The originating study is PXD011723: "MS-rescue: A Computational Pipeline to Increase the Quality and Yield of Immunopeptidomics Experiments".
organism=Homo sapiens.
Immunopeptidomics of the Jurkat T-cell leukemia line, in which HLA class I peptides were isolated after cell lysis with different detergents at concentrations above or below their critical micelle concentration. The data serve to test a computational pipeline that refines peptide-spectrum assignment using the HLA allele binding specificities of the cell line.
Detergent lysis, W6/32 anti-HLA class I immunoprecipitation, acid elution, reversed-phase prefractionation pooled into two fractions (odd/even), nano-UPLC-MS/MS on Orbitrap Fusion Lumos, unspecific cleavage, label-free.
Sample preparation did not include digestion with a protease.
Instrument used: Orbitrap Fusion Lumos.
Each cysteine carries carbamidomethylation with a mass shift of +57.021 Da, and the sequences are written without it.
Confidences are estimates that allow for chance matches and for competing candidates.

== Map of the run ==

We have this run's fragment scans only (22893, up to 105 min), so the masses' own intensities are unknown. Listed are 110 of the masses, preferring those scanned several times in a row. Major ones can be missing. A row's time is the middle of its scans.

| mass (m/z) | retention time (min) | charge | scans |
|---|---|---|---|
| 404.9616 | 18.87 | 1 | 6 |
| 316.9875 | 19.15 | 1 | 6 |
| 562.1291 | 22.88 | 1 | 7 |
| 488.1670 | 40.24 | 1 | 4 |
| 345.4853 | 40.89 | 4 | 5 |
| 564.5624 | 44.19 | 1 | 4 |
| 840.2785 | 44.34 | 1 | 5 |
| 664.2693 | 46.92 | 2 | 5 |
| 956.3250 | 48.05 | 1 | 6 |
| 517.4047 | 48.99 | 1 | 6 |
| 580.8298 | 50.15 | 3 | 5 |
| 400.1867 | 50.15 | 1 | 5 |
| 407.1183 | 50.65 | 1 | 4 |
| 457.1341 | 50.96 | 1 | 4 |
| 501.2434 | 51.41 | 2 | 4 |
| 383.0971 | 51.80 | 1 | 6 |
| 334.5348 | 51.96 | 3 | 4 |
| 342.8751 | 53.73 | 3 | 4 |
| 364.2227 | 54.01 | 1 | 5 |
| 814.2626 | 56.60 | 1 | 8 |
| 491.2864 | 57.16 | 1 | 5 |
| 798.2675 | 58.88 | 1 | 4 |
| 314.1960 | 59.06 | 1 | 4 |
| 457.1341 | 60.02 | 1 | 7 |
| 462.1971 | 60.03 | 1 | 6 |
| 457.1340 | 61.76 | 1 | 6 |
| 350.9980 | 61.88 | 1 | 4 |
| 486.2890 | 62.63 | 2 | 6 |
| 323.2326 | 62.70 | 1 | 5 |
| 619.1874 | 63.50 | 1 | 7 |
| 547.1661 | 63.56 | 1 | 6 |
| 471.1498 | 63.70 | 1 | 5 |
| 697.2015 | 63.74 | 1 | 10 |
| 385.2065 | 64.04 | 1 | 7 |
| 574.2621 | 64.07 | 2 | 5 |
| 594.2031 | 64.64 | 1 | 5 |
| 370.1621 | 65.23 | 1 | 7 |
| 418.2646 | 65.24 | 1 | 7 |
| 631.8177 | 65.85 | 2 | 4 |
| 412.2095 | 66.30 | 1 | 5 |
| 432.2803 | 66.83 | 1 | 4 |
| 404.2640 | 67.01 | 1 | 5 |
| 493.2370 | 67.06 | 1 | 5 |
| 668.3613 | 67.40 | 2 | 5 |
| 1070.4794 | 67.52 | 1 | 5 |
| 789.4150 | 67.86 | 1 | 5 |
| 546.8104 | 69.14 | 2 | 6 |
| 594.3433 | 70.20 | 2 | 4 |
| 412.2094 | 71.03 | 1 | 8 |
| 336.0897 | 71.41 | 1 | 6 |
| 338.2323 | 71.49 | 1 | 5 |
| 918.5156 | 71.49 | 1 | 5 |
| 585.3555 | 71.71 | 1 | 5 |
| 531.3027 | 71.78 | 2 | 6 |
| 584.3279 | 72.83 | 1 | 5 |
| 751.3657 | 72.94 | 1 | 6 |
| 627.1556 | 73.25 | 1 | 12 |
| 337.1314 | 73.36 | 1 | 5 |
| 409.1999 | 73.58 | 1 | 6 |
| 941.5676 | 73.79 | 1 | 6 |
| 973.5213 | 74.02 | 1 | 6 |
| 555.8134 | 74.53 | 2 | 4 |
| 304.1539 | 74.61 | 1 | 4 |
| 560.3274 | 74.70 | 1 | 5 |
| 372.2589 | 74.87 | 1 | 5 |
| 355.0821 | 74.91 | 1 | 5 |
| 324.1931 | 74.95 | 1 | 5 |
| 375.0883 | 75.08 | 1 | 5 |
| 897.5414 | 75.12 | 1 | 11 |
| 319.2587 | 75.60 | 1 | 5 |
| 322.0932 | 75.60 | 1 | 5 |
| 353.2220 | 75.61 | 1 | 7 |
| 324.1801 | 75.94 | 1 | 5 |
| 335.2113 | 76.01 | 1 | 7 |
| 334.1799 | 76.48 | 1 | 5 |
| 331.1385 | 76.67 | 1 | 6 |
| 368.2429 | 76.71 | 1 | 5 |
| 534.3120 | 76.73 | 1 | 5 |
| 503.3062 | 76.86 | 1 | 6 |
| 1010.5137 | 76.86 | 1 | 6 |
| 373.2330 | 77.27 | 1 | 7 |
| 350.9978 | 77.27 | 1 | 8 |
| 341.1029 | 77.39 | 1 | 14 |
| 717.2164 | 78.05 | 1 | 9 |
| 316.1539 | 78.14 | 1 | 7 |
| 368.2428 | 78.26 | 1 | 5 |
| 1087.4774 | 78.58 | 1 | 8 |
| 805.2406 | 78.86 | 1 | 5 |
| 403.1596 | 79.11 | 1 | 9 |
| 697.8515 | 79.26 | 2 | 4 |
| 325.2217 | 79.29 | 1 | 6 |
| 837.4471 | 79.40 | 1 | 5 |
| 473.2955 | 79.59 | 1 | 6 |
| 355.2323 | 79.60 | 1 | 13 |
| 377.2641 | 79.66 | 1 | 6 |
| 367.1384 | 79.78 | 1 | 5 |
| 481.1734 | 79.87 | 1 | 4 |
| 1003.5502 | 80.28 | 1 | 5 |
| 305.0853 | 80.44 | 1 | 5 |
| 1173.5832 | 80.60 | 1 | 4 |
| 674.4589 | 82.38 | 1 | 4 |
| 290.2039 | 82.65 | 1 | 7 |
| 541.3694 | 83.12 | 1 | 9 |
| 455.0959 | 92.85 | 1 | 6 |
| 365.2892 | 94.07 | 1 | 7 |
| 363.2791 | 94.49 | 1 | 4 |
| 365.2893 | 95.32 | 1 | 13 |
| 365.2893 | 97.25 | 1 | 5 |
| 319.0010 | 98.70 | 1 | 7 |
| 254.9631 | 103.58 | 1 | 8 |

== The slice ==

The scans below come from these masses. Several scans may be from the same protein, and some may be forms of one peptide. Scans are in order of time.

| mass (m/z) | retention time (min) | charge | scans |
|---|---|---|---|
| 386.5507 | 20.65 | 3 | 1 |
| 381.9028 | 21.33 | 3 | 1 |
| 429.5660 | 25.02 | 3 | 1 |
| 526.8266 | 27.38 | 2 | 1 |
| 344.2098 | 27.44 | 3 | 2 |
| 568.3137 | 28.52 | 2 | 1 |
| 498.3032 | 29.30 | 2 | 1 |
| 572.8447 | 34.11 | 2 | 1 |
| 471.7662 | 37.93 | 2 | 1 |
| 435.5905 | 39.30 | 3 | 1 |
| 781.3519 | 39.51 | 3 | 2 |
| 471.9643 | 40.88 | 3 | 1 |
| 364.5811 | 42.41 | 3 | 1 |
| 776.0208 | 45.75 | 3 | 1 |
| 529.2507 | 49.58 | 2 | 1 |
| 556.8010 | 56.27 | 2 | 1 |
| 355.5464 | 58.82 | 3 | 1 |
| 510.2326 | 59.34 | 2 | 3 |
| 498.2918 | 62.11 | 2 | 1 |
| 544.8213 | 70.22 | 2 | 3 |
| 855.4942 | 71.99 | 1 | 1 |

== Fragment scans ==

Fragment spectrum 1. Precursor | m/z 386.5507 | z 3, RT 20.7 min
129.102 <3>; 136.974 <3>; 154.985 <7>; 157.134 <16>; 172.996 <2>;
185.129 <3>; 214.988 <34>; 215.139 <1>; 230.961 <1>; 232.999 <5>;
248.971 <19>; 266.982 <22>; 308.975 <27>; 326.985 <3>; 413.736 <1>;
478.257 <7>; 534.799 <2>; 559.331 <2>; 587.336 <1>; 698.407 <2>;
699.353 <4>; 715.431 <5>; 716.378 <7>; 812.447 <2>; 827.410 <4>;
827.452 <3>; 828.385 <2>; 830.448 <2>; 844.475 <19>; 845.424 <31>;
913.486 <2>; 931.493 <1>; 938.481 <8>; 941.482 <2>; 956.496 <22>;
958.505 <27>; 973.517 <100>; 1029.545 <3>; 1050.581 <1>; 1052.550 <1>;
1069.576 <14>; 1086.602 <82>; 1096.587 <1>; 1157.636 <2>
Candidate peptides:
1. ALEERQRQK: very high
Peak assignments: 129.102 y1-H2O; 157.134 a2; 185.129 b2; 413.736 y6-H2O^2+; 478.257 y7-H2O^2+; 534.799 y8-H2O^2+; 559.331 y4; 698.407 y5-NH3; 715.431 y5; 827.452 y6-NH3; 844.475 y6; 956.496 y7-NH3; 973.517 y7; 1069.576 y8-NH3; 1086.602 y8; 1157.636 p

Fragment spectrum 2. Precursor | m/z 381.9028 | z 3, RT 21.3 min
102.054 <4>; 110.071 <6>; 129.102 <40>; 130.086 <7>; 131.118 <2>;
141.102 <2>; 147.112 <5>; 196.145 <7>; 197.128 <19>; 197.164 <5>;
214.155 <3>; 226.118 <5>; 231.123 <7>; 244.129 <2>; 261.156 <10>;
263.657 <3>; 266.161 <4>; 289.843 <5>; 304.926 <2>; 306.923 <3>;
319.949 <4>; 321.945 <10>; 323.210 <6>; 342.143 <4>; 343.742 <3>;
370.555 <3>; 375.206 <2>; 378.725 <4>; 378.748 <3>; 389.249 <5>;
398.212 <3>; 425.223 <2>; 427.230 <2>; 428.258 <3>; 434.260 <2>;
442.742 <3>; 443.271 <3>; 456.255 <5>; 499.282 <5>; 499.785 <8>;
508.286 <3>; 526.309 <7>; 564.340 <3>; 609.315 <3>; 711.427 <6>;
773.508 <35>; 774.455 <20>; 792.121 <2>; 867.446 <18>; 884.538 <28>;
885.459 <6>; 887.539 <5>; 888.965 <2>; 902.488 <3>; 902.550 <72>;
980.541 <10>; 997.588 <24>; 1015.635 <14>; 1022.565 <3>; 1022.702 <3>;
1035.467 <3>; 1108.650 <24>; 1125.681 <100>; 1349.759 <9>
Candidate peptides:
1. QLESKVRRK: very high
Peak assignments: 102.054 immonium E; 129.102 y1-H2O; 130.086 y1-NH3; 147.112 y1; 214.155 a2; 343.742 y5^2+; 378.748 y6-NH3^2+; 773.508 y6; 884.538 y7-H2O; 902.550 y7; 997.588 b8; 1015.635 y8

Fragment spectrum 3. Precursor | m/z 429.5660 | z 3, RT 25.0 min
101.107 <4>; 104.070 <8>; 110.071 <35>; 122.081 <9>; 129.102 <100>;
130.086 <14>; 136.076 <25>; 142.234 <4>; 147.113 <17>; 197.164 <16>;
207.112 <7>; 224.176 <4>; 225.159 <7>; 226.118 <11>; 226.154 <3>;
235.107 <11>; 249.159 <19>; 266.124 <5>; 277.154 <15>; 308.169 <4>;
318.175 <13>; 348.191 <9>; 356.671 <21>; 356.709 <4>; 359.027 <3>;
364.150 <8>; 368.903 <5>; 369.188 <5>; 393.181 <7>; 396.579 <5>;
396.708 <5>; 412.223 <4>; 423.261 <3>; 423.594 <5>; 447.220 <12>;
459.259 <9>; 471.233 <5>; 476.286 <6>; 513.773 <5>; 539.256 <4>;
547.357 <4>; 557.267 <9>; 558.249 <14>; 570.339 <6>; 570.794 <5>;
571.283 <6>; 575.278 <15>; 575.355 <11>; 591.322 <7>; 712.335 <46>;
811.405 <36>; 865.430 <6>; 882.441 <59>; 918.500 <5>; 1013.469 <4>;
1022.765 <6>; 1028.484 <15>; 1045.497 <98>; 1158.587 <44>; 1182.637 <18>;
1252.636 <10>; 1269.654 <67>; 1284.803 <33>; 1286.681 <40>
Candidate peptides:
1. KLYAVHQEGNK: very high
Peak assignments: 101.107 a1; 110.071 immonium H; 129.102 y1-H2O; 130.086 y1-NH3; 136.076 immonium Y; 147.113 y1; 207.112 int YA-CO; 224.176 b2-H2O; 225.159 b2-NH3; 235.107 int YA; 249.159 int LY-CO; 266.124 int HQ; 277.154 int LY; 308.169 int AVH; 318.175 y3; 348.191 int LYA; 356.671 y6^2+; 356.709 b6^2+; 412.223 b7-NH3^2+; 447.220 y4; 459.259 b4-NH3; 471.233 int YAVH; 476.286 b4; 513.773 b9^2+; 547.357 a5; 557.267 y5-H2O; 558.249 y5-NH3; 570.794 b10^2+; 571.283 y10-NH3^2+; 575.278 y5; 575.355 b5; 712.335 y6; 811.405 y7; 882.441 y8; 1028.484 y9-NH3; 1045.497 y9; 1158.587 y10; 1286.681 p

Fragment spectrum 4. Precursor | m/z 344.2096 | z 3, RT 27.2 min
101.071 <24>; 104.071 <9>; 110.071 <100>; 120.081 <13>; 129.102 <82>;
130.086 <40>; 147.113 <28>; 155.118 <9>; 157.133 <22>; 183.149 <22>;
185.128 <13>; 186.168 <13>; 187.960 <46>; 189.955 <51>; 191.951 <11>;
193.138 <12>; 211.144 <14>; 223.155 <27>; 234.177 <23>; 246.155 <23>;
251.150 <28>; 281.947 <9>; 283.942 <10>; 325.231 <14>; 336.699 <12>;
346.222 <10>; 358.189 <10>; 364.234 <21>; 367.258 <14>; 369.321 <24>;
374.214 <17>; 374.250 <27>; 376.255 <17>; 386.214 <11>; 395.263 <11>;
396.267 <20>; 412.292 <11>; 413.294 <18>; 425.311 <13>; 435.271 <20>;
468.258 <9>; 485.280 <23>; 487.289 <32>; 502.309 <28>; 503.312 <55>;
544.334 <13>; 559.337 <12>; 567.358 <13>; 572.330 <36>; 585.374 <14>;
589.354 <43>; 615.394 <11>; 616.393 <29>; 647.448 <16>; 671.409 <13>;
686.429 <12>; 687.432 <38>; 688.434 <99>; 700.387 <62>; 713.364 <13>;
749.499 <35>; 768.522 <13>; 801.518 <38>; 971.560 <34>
Candidate peptides: no confident match
Seems to contain ions of: KVLALQARK (3+, m/z 342.90): 147.113 y1; 374.250 y3; 412.292 b4; 502.309 y4; 615.394 y5; 686.429 y6

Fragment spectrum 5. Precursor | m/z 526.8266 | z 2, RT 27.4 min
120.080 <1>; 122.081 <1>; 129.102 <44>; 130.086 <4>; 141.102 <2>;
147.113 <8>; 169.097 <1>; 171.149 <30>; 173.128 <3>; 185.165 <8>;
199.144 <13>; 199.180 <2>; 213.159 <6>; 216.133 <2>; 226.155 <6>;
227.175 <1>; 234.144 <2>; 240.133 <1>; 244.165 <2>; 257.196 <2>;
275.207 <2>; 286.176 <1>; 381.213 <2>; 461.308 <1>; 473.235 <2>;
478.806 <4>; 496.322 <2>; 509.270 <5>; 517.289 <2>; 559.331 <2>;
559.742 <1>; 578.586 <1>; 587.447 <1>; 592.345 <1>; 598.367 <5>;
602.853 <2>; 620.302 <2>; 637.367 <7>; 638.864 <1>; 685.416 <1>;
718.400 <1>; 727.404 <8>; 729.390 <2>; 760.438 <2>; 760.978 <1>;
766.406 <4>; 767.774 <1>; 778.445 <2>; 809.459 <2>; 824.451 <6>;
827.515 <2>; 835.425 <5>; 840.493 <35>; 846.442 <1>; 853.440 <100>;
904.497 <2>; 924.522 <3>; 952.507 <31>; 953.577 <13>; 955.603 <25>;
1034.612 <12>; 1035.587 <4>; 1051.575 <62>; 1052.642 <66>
Candidate peptides:
1. VLLEHSVKK: very high
Peak assignments: 129.102 y1-H2O; 130.086 y1-NH3; 147.113 y1; 185.165 a2; 213.159 b2; 257.196 y2-H2O; 275.207 y2; 461.308 y4; 592.345 b5; 598.367 y5; 727.404 y6; 760.438 b7-H2O; 778.445 b7; 840.493 y7; 953.577 y8; 1052.642 p
Another precursor seems to contribute: VVSEKQFSK (2+, m/z 526.29): 199.144 b2; 234.144 y2; 286.176 b3; 381.213 y3; 509.270 y4; 637.367 y5; 766.406 y6; 853.440 y7; 952.507 y8

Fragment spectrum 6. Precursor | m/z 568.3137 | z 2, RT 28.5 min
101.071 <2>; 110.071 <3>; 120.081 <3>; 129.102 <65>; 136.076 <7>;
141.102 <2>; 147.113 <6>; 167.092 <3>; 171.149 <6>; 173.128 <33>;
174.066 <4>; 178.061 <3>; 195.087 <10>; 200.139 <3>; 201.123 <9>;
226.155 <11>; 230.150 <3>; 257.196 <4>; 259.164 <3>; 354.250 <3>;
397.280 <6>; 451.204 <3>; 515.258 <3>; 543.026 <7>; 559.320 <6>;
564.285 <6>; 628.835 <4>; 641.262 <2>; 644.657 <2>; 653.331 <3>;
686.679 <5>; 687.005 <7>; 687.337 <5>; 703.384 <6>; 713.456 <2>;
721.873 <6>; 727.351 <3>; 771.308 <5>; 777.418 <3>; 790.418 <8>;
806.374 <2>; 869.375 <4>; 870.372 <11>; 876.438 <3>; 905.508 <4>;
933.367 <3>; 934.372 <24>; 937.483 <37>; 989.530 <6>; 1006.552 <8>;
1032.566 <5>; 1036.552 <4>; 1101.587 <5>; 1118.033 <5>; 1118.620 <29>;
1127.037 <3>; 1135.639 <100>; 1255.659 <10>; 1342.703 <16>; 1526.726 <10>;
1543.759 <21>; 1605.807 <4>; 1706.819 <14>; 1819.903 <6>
Candidate peptides:
1. VVFSGSGRAAGK: high
Peak assignments: 120.081 immonium F; 129.102 y1-H2O; 147.113 y1; 171.149 a2; 703.384 y8; 790.418 b8; 937.483 y10; 1036.552 y11

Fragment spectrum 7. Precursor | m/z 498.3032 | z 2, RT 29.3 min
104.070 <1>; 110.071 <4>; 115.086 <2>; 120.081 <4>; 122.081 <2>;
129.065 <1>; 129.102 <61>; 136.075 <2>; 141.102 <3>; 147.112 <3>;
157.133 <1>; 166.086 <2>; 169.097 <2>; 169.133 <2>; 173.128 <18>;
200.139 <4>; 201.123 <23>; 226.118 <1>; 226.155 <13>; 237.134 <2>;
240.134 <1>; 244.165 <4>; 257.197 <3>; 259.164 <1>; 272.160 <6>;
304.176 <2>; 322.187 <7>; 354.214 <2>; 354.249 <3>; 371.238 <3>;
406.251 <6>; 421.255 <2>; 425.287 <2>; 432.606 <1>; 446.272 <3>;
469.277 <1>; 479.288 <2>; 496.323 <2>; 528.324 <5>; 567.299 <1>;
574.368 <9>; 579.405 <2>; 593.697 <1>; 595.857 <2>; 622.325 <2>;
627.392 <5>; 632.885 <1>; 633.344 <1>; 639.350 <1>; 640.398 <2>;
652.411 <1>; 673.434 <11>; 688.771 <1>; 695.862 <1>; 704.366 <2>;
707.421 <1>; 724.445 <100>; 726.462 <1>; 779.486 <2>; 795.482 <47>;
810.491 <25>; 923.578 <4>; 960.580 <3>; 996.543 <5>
Candidate peptides:
1. SLAPVQRPK: very high
Peak assignments: 129.102 y1-H2O; 141.102 int AP-CO; 147.112 y1; 169.097 int AP; 173.128 a2; 201.123 b2; 226.155 y2-H2O; 244.165 y2; 272.160 b3; 354.214 y6-NH3^2+; 446.272 y8-NH3^2+; 528.324 y4; 627.392 y5; 707.421 y6-NH3; 724.445 y6; 795.482 y7

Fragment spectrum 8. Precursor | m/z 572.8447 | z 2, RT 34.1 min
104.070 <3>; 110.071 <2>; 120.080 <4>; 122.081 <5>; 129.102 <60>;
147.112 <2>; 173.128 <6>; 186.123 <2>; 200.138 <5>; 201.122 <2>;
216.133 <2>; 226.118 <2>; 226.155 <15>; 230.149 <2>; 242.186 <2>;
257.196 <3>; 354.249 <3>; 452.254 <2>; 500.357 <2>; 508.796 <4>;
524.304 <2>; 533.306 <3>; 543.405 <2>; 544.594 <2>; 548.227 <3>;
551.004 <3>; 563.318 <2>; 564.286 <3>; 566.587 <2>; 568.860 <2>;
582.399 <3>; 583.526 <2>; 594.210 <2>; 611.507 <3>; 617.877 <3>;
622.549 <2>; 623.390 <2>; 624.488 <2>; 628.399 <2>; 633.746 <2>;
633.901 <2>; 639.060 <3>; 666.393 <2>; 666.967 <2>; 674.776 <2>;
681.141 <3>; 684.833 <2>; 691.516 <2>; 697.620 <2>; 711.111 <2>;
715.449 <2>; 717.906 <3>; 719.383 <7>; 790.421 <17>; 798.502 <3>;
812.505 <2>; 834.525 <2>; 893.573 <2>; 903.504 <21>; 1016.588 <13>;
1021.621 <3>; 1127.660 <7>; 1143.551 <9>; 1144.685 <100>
Candidate peptides:
1. KLIAWERTK: very high
Peak assignments: 129.102 y1-H2O; 147.112 y1; 230.149 y2-H2O; 242.186 b2; 452.254 y7^2+; 508.796 y8^2+; 533.306 y4; 719.383 y5; 790.421 y6; 903.504 y7; 1016.588 y8; 1144.685 p

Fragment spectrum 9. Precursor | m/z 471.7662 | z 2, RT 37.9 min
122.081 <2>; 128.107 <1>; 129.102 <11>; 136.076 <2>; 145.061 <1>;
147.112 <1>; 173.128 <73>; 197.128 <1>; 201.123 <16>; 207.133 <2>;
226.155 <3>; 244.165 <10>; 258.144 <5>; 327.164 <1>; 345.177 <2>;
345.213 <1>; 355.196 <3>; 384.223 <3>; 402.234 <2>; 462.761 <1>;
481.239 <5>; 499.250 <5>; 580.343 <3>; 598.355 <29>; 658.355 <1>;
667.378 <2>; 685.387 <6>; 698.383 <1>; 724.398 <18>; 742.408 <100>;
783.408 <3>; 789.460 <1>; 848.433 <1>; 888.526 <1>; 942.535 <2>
Candidate peptides:
1. SIGSPVGTPK: very high
Peak assignments: 129.102 y1-H2O; 145.061 int GS; 147.112 y1; 173.128 a2; 197.128 int PV; 201.123 b2; 226.155 y2-H2O; 244.165 y2; 258.144 b3; 327.164 b4-H2O; 345.177 b4; 345.213 y3; 355.196 int IGSP; 384.223 y4-H2O; 402.234 y4; 462.761 p-H2O^2+; 580.343 y6-H2O; 598.355 y6; 667.378 y7-H2O; 685.387 y7; 724.398 y8-H2O; 742.408 y8

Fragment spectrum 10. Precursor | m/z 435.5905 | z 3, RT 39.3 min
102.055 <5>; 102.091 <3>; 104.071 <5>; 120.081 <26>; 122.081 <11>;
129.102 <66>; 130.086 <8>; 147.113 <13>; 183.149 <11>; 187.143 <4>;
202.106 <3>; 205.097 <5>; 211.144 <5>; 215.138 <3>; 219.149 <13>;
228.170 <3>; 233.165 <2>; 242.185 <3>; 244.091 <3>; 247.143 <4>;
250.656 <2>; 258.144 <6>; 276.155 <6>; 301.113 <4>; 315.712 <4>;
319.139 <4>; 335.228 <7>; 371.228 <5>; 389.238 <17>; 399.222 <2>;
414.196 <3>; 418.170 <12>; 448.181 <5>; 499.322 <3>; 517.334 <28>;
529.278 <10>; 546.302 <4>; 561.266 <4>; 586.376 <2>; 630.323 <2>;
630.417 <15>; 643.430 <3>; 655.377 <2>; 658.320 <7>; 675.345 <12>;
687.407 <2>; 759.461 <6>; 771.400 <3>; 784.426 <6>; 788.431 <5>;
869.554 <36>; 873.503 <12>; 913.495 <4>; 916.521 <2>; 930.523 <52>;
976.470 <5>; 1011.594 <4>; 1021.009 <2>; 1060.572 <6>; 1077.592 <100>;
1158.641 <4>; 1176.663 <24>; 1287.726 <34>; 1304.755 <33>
Candidate peptides:
1. KVFGNEIKLEK: very high
Peak assignments: 102.055 immonium E; 120.081 immonium F; 129.102 y1-H2O; 130.086 y1-NH3; 147.113 y1; 205.097 int FG; 211.144 b2-NH3; 219.149 int VF-CO; 228.170 b2; 242.185 int IK; 244.091 int NE; 247.143 int VF; 250.656 y4-NH3^2+; 258.144 y2-H2O; 276.155 y2; 301.113 int GNE; 315.712 y5^2+; 319.139 int FGN; 371.228 y3-H2O; 389.238 y3; 414.196 int GNEI; 448.181 int FGNE; 499.322 y4-H2O; 517.334 y4; 529.278 b5-NH3; 546.302 b5; 630.417 y5; 658.320 b6-NH3; 675.345 b6; 759.461 y6; 771.400 b7-NH3; 788.431 b7; 873.503 y7; 913.495 y8-NH3; 916.521 b8; 930.523 y8; 1011.594 b9-H2O; 1060.572 y9-NH3; 1077.592 y9; 1158.641 b10; 1176.663 y10; 1304.755 p

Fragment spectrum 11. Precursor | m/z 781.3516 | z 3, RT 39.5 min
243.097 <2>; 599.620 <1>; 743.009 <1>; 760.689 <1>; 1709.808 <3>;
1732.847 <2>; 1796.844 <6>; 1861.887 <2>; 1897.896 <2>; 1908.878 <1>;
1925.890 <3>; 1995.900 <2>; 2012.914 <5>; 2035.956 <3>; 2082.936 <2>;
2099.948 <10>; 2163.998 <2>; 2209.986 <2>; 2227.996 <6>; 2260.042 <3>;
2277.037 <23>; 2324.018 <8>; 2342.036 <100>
Candidate peptides:
1. (ac)-AESSESFTM(ox)ASSPAQRRRGND: high
Peak assignments: 243.097 b2; 1709.808 y15; 1732.847 y16-CH4SO; 1796.844 y16; 1861.887 y17-CH4SO; 1925.890 y17; 1995.900 y18-NH3; 2012.914 y18; 2035.956 y19-CH4SO; 2082.936 y19-NH3; 2099.948 y19; 2342.036 p

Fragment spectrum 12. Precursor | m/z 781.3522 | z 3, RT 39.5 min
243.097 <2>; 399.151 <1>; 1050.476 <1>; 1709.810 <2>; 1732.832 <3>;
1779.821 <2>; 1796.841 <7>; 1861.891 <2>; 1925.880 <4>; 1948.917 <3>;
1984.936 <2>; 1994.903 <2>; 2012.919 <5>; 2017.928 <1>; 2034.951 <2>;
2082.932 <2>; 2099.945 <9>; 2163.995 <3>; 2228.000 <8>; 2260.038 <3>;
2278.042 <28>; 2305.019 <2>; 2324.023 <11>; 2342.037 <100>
The same precursor as scan 11 and at about the same time. Recurring here: scan 11's b2, y15, y16, y17, y18 and y19.
Candidate peptides:
1. (ac)-AESSESFTM(ox)ASSPAQRRRGND: high
Peak assignments: 243.097 b2; 399.151 b4-H2O; 1050.476 y19^2+; 1709.810 y15; 1732.832 y16-CH4SO; 1779.821 y16-NH3; 1796.841 y16; 1861.891 y17-CH4SO; 1925.880 y17; 1948.917 y18-CH4SO; 1994.903 y18-H2O; 2012.919 y18; 2082.932 y19-NH3; 2099.945 y19; 2342.037 p

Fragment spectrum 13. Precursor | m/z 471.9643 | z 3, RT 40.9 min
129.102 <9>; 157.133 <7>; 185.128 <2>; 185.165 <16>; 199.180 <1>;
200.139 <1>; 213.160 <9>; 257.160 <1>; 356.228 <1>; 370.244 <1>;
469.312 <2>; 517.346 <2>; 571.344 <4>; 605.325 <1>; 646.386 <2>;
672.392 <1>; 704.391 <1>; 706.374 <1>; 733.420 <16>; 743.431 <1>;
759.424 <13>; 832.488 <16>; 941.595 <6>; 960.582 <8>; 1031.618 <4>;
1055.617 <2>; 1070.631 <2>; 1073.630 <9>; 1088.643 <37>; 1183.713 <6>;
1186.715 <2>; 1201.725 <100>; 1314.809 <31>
Candidate peptides:
1. VLLGAKVSETIRK: very high
Peak assignments: 129.102 y1-H2O; 185.165 a2; 200.139 y3-NH3^2+; 213.160 b2; 257.160 int GAK; 356.228 int GAKV; 370.244 int LGAK; 517.346 y4; 646.386 y5; 733.420 y6; 832.488 y7; 960.582 y8; 1031.618 y9; 1070.631 y10-H2O; 1088.643 y10; 1183.713 y11-H2O; 1201.725 y11; 1314.809 y12

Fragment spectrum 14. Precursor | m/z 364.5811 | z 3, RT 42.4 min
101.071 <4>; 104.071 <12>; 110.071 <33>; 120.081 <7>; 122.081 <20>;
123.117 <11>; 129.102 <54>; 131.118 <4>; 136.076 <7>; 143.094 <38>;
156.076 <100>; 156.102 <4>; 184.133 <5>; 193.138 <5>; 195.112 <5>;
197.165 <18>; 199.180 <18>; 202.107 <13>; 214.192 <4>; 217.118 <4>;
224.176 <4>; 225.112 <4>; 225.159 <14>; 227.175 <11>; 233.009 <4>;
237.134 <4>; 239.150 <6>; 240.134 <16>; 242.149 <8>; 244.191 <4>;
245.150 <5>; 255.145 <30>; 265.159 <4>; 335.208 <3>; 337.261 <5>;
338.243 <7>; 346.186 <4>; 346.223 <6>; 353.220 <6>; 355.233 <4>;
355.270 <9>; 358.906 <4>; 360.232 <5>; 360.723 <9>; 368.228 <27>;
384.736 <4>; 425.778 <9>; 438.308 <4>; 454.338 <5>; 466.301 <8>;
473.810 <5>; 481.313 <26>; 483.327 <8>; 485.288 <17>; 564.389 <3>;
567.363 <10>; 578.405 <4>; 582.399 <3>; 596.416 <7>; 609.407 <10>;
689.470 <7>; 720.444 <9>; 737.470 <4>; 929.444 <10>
Candidate peptides:
1. KLLQKLLVH: very high
Peak assignments: 101.071 immonium Q; 110.071 immonium H; 156.076 y1; 199.180 int LL-CO; 214.192 a2; 224.176 b2-H2O; 225.159 b2-NH3; 227.175 int LL; 237.134 y2-H2O; 242.149 int LQ; 255.145 y2; 337.261 b3-H2O; 338.243 b3-NH3; 355.233 int LLQ; 355.270 b3; 358.906 p-NH3^3+; 360.723 y6-NH3^2+; 368.228 y3; 425.778 y7^2+; 454.338 int KLLV; 466.301 b4-NH3; 473.810 y8-NH3^2+; 481.313 y4; 483.327 b4; 609.407 y5; 720.444 y6-NH3; 737.470 y6

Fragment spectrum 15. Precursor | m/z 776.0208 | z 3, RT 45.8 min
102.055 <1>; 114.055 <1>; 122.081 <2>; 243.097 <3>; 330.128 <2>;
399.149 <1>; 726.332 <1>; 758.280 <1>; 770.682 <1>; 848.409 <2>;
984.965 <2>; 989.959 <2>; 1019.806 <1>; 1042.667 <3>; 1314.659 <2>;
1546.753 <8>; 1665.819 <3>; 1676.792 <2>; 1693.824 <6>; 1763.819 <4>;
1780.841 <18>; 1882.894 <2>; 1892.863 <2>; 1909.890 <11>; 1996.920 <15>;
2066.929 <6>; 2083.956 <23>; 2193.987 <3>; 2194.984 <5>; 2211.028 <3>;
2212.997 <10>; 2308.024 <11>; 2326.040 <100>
Compared with scan 11, this peptide measures about 15.99 Da lighter. Recurring here: scan 11's b2. Moved by the same mass: that scan's y15 to 1693.824, y16 to 1780.841, y17 to 1909.890, y18 to 1996.920, y19 to 2083.956.
Candidate peptides:
1. (ac)-AESSESFTMASSPAQRRRGND: high
Peak assignments: 102.055 immonium E; 114.055 b1; 243.097 b2; 330.128 b3; 399.149 b4-H2O; 989.959 y18-H2O^2+; 1314.659 y12; 1546.753 y14; 1676.792 y15-NH3; 1693.824 y15; 1763.819 y16-NH3; 1780.841 y16; 1892.863 y17-NH3; 1909.890 y17; 1996.920 y18; 2066.929 y19-NH3; 2083.956 y19; 2194.984 y20-H2O; 2212.997 y20; 2326.040 p

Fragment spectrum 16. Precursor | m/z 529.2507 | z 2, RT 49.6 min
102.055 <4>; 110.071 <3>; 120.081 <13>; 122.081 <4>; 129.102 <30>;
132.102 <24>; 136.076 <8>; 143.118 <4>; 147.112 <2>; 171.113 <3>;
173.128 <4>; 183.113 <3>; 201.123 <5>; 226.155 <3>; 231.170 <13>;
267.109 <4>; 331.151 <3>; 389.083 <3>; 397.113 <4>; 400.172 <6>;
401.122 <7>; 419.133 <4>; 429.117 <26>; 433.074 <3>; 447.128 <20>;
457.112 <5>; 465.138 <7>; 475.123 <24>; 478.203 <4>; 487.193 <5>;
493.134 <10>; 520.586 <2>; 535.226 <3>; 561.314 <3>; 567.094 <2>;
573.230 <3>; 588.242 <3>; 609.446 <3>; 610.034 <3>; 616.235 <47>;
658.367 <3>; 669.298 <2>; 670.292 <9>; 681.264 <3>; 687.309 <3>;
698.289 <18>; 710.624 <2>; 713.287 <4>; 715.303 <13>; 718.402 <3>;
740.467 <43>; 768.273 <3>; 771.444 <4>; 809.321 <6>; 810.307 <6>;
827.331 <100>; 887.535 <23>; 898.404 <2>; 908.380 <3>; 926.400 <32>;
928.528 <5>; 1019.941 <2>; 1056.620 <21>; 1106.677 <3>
Candidate peptides:
1. NPHEGYEVL: very high
Peak assignments: 102.055 immonium E; 110.071 immonium H; 132.102 y1; 136.076 immonium Y; 231.170 y2; 331.151 b3-H2O; 478.203 b4; 487.193 int HEGY; 535.226 b5; 670.292 a6; 681.264 b6-NH3; 698.289 b6; 713.287 int PHEGYE; 809.321 b7-H2O; 810.307 b7-NH3; 827.331 b7; 898.404 a8; 926.400 b8

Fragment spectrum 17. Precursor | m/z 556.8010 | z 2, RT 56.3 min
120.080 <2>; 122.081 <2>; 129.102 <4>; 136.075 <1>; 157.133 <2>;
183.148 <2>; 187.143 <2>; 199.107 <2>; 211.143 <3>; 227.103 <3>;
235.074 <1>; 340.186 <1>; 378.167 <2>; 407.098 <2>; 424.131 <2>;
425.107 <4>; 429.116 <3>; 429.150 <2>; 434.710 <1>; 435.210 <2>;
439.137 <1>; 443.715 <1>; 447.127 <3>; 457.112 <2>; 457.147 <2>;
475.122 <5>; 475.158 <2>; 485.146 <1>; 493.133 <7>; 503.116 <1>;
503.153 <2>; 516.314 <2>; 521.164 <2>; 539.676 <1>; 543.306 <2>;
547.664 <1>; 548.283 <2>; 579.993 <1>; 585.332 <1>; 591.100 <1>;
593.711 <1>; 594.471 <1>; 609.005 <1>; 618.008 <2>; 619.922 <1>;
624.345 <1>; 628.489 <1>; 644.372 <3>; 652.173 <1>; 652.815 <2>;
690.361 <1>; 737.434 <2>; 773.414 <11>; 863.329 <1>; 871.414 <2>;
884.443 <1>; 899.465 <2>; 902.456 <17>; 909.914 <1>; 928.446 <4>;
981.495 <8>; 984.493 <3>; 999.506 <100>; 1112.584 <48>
Candidate peptides:
1. LPEEQDRLL: high
Peak assignments: 183.148 a2; 199.107 int PE-CO; 211.143 b2; 227.103 int PE; 340.186 b3; 434.710 b7^2+; 516.314 y4; 548.283 p-NH3^2+; 644.372 y5; 773.414 y6; 884.443 y7-H2O; 902.456 y7; 981.495 b8; 999.506 y8; 1112.584 p

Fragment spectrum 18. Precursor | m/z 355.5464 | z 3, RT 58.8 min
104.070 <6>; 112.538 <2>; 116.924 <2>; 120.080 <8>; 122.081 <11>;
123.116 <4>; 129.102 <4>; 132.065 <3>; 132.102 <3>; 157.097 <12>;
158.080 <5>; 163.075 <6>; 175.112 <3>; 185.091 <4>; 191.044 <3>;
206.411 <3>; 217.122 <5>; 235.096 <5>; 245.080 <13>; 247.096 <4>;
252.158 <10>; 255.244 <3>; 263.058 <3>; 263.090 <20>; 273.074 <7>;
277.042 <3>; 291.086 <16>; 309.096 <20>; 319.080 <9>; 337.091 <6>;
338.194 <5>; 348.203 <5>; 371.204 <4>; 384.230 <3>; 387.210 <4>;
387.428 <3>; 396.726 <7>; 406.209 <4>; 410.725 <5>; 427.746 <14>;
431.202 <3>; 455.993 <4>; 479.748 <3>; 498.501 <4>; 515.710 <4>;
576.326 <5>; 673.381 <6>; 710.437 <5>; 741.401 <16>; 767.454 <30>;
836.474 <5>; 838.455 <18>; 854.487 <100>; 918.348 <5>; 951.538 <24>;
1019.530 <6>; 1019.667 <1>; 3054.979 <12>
Candidate peptides:
1. LPSGFRKFL: very high
Peak assignments: 120.080 immonium F; 132.102 y1; 384.230 y6^2+; 427.746 y7^2+; 673.381 int PSGFRK; 710.437 y5; 767.454 y6; 836.474 y7-H2O; 854.487 y7; 951.538 y8

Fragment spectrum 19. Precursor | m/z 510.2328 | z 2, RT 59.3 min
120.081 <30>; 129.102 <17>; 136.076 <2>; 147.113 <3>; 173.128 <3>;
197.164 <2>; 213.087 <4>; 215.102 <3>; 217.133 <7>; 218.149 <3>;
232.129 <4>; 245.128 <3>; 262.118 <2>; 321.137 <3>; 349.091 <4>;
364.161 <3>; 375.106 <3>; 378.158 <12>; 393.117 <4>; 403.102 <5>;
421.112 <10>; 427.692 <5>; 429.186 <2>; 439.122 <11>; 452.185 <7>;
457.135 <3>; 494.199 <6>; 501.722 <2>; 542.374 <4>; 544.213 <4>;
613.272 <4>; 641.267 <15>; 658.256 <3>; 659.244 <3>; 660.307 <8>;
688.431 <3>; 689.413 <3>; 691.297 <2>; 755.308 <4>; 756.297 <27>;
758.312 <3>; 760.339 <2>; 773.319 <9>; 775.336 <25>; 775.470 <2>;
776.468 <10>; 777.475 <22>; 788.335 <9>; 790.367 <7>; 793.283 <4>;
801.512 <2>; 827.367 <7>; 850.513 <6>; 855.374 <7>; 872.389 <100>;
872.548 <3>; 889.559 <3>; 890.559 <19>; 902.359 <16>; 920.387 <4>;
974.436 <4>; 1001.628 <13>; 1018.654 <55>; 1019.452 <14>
Candidate peptides:
1. FPDSGHFNV: very high
Peak assignments: 120.081 immonium F; 215.102 y2-NH3; 217.133 a2; 232.129 y2; 245.128 b2; 321.137 b6^2+; 427.692 y8-H2O^2+; 429.186 int SGHF; 494.199 int PDSGH; 501.722 p-NH3^2+; 613.272 a6; 641.267 b6; 660.307 y6; 758.312 y7-NH3; 760.339 a7; 775.336 y7; 788.335 b7; 872.389 y8; 1019.452 p

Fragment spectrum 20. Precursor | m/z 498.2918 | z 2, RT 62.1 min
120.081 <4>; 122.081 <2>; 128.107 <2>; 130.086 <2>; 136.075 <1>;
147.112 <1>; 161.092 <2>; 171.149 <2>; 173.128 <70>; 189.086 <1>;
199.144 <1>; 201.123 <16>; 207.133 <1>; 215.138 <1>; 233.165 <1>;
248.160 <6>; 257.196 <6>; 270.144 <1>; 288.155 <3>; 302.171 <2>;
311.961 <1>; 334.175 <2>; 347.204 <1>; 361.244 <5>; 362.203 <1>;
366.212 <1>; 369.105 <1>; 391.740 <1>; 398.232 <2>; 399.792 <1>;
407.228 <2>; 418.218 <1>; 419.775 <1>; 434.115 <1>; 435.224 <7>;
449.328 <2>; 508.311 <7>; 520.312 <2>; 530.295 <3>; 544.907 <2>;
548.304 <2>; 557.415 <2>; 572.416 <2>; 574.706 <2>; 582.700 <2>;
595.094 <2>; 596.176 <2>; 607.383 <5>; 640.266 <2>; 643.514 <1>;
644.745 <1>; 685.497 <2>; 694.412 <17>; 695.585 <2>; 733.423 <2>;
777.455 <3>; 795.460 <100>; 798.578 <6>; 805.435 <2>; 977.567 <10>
Candidate peptides:
1. SITSVFITK: very high
Peak assignments: 120.081 immonium F; 130.086 y1-NH3; 147.112 y1; 161.092 int TS-CO; 173.128 a2; 189.086 int TS; 201.123 b2; 215.138 int IT; 248.160 y2; 270.144 int TSV-H2O; 288.155 int TSV; 302.171 b3; 334.175 int SVF; 361.244 y3; 362.203 int FIT; 398.232 y7^2+; 435.224 int TSVF; 508.311 y4; 607.383 y5; 694.412 y6; 777.455 y7-H2O; 795.460 y7

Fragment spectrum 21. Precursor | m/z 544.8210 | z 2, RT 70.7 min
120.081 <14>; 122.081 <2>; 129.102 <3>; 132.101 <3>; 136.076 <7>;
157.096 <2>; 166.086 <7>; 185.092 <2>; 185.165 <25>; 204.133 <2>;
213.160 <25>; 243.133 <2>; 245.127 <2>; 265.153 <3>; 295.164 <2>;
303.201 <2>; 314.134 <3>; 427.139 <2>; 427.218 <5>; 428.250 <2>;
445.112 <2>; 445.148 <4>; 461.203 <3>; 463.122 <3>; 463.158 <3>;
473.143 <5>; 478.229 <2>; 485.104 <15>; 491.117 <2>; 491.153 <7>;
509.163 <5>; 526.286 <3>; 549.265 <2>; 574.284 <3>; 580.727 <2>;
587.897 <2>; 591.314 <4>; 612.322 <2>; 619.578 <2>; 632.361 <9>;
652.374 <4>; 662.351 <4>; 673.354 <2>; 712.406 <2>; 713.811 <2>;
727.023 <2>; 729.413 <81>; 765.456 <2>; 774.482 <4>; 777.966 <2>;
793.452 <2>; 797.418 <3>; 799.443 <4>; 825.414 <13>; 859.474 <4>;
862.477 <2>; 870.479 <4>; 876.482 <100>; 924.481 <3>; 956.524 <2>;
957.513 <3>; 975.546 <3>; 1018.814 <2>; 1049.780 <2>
Candidate peptides:
1. LVFPSEIVGK: very high
Peak assignments: 120.081 immonium F; 129.102 y1-H2O; 157.096 int VG; 185.092 int PS; 185.165 a2; 204.133 y2; 213.160 b2; 243.133 int EI; 245.127 int FP; 303.201 y3; 314.134 int PSE; 427.218 int PSEI; 461.203 int FPSE; 526.286 int PSEIV; 632.361 y6; 673.354 b6; 729.413 y7; 876.482 y8; 975.546 y9

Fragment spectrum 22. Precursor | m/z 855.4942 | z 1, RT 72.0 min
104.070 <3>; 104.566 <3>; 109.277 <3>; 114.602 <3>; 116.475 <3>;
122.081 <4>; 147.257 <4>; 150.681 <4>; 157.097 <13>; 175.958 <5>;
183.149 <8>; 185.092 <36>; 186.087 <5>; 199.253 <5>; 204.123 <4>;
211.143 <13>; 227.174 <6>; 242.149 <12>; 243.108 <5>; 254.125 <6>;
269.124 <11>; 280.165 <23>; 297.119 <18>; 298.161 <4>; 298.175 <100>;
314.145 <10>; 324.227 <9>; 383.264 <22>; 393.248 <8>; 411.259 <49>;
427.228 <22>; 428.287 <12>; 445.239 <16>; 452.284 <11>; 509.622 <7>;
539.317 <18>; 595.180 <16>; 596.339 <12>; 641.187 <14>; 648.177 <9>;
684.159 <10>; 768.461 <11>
Candidate peptides:
1. SPLLQGGAL: very high
Peak assignments: 157.097 a2; 183.149 int PL-CO; 185.092 b2; 186.087 int QG; 211.143 int PL; 227.174 int LL; 242.149 y3-H2O; 243.108 int QGG; 298.175 b3; 314.145 int QGGA; 324.227 int PLL; 383.264 a4; 393.248 b4-H2O; 411.259 b4; 445.239 y5; 452.284 int PLLQ; 539.317 b5; 596.339 b6; 768.461 y8

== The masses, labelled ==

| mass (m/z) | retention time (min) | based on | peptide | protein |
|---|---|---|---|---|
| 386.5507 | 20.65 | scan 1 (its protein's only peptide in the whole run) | ALEERQRQK | MAP7D1 (rests on one peptide) |
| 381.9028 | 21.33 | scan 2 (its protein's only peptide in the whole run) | QLESKVRRK | NAA40 (rests on one peptide) |
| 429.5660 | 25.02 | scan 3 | KLYAVHQEGNK | CCT8 |
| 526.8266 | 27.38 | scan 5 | VLLEHSVKK | ANAPC5 |
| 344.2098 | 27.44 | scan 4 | no label | - |
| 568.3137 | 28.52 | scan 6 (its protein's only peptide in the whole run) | VVFSGSGRAAGK | RPP25L (rests on one peptide) |
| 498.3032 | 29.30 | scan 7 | SLAPVQRPK | FRMD8 |
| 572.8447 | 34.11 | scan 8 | KLIAWERTK | RIOK2 |
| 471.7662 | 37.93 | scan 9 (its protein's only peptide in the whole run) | SIGSPVGTPK | HROB (rests on one peptide) |
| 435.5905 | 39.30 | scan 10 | KVFGNEIKLEK | NCL |
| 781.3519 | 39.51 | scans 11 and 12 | (ac)-AESSESFTM(ox)ASSPAQRRRGND | MCM2 |
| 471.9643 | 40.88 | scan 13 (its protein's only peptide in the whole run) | VLLGAKVSETIRK | SLC20A1 (rests on one peptide) |
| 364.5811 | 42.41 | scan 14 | KLLQKLLVH | ANAPC5 |
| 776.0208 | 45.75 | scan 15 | (ac)-AESSESFTMASSPAQRRRGND | MCM2 |
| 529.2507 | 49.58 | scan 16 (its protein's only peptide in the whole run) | NPHEGYEVL | C1QL1 (rests on one peptide) |
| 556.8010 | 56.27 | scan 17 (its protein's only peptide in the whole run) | LPEEQDRLL | KIF15 (rests on one peptide) |
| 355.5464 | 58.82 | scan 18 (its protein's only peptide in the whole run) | LPSGFRKFL | RPL32 (rests on one peptide) |
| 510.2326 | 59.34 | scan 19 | FPDSGHFNV | CCT8 |
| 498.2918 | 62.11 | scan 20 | SITSVFITK | TRRAP |
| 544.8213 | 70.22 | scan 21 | LVFPSEIVGK | RPS7 |
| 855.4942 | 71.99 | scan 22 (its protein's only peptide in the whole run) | SPLLQGGAL | CAND1 (rests on one peptide) |

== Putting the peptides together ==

- Scans 3 and 19: 2 peptides of T-complex protein 1 subunit theta (CCT8, P50990). These scans cover residues 191-199 and 466-476 of its 548 residues.
- Scans 5 and 14: 2 peptides of Anaphase-promoting complex subunit 5 (ANAPC5, Q9UJX4). These scans cover residues 359-367 and 562-570 of its 755 residues.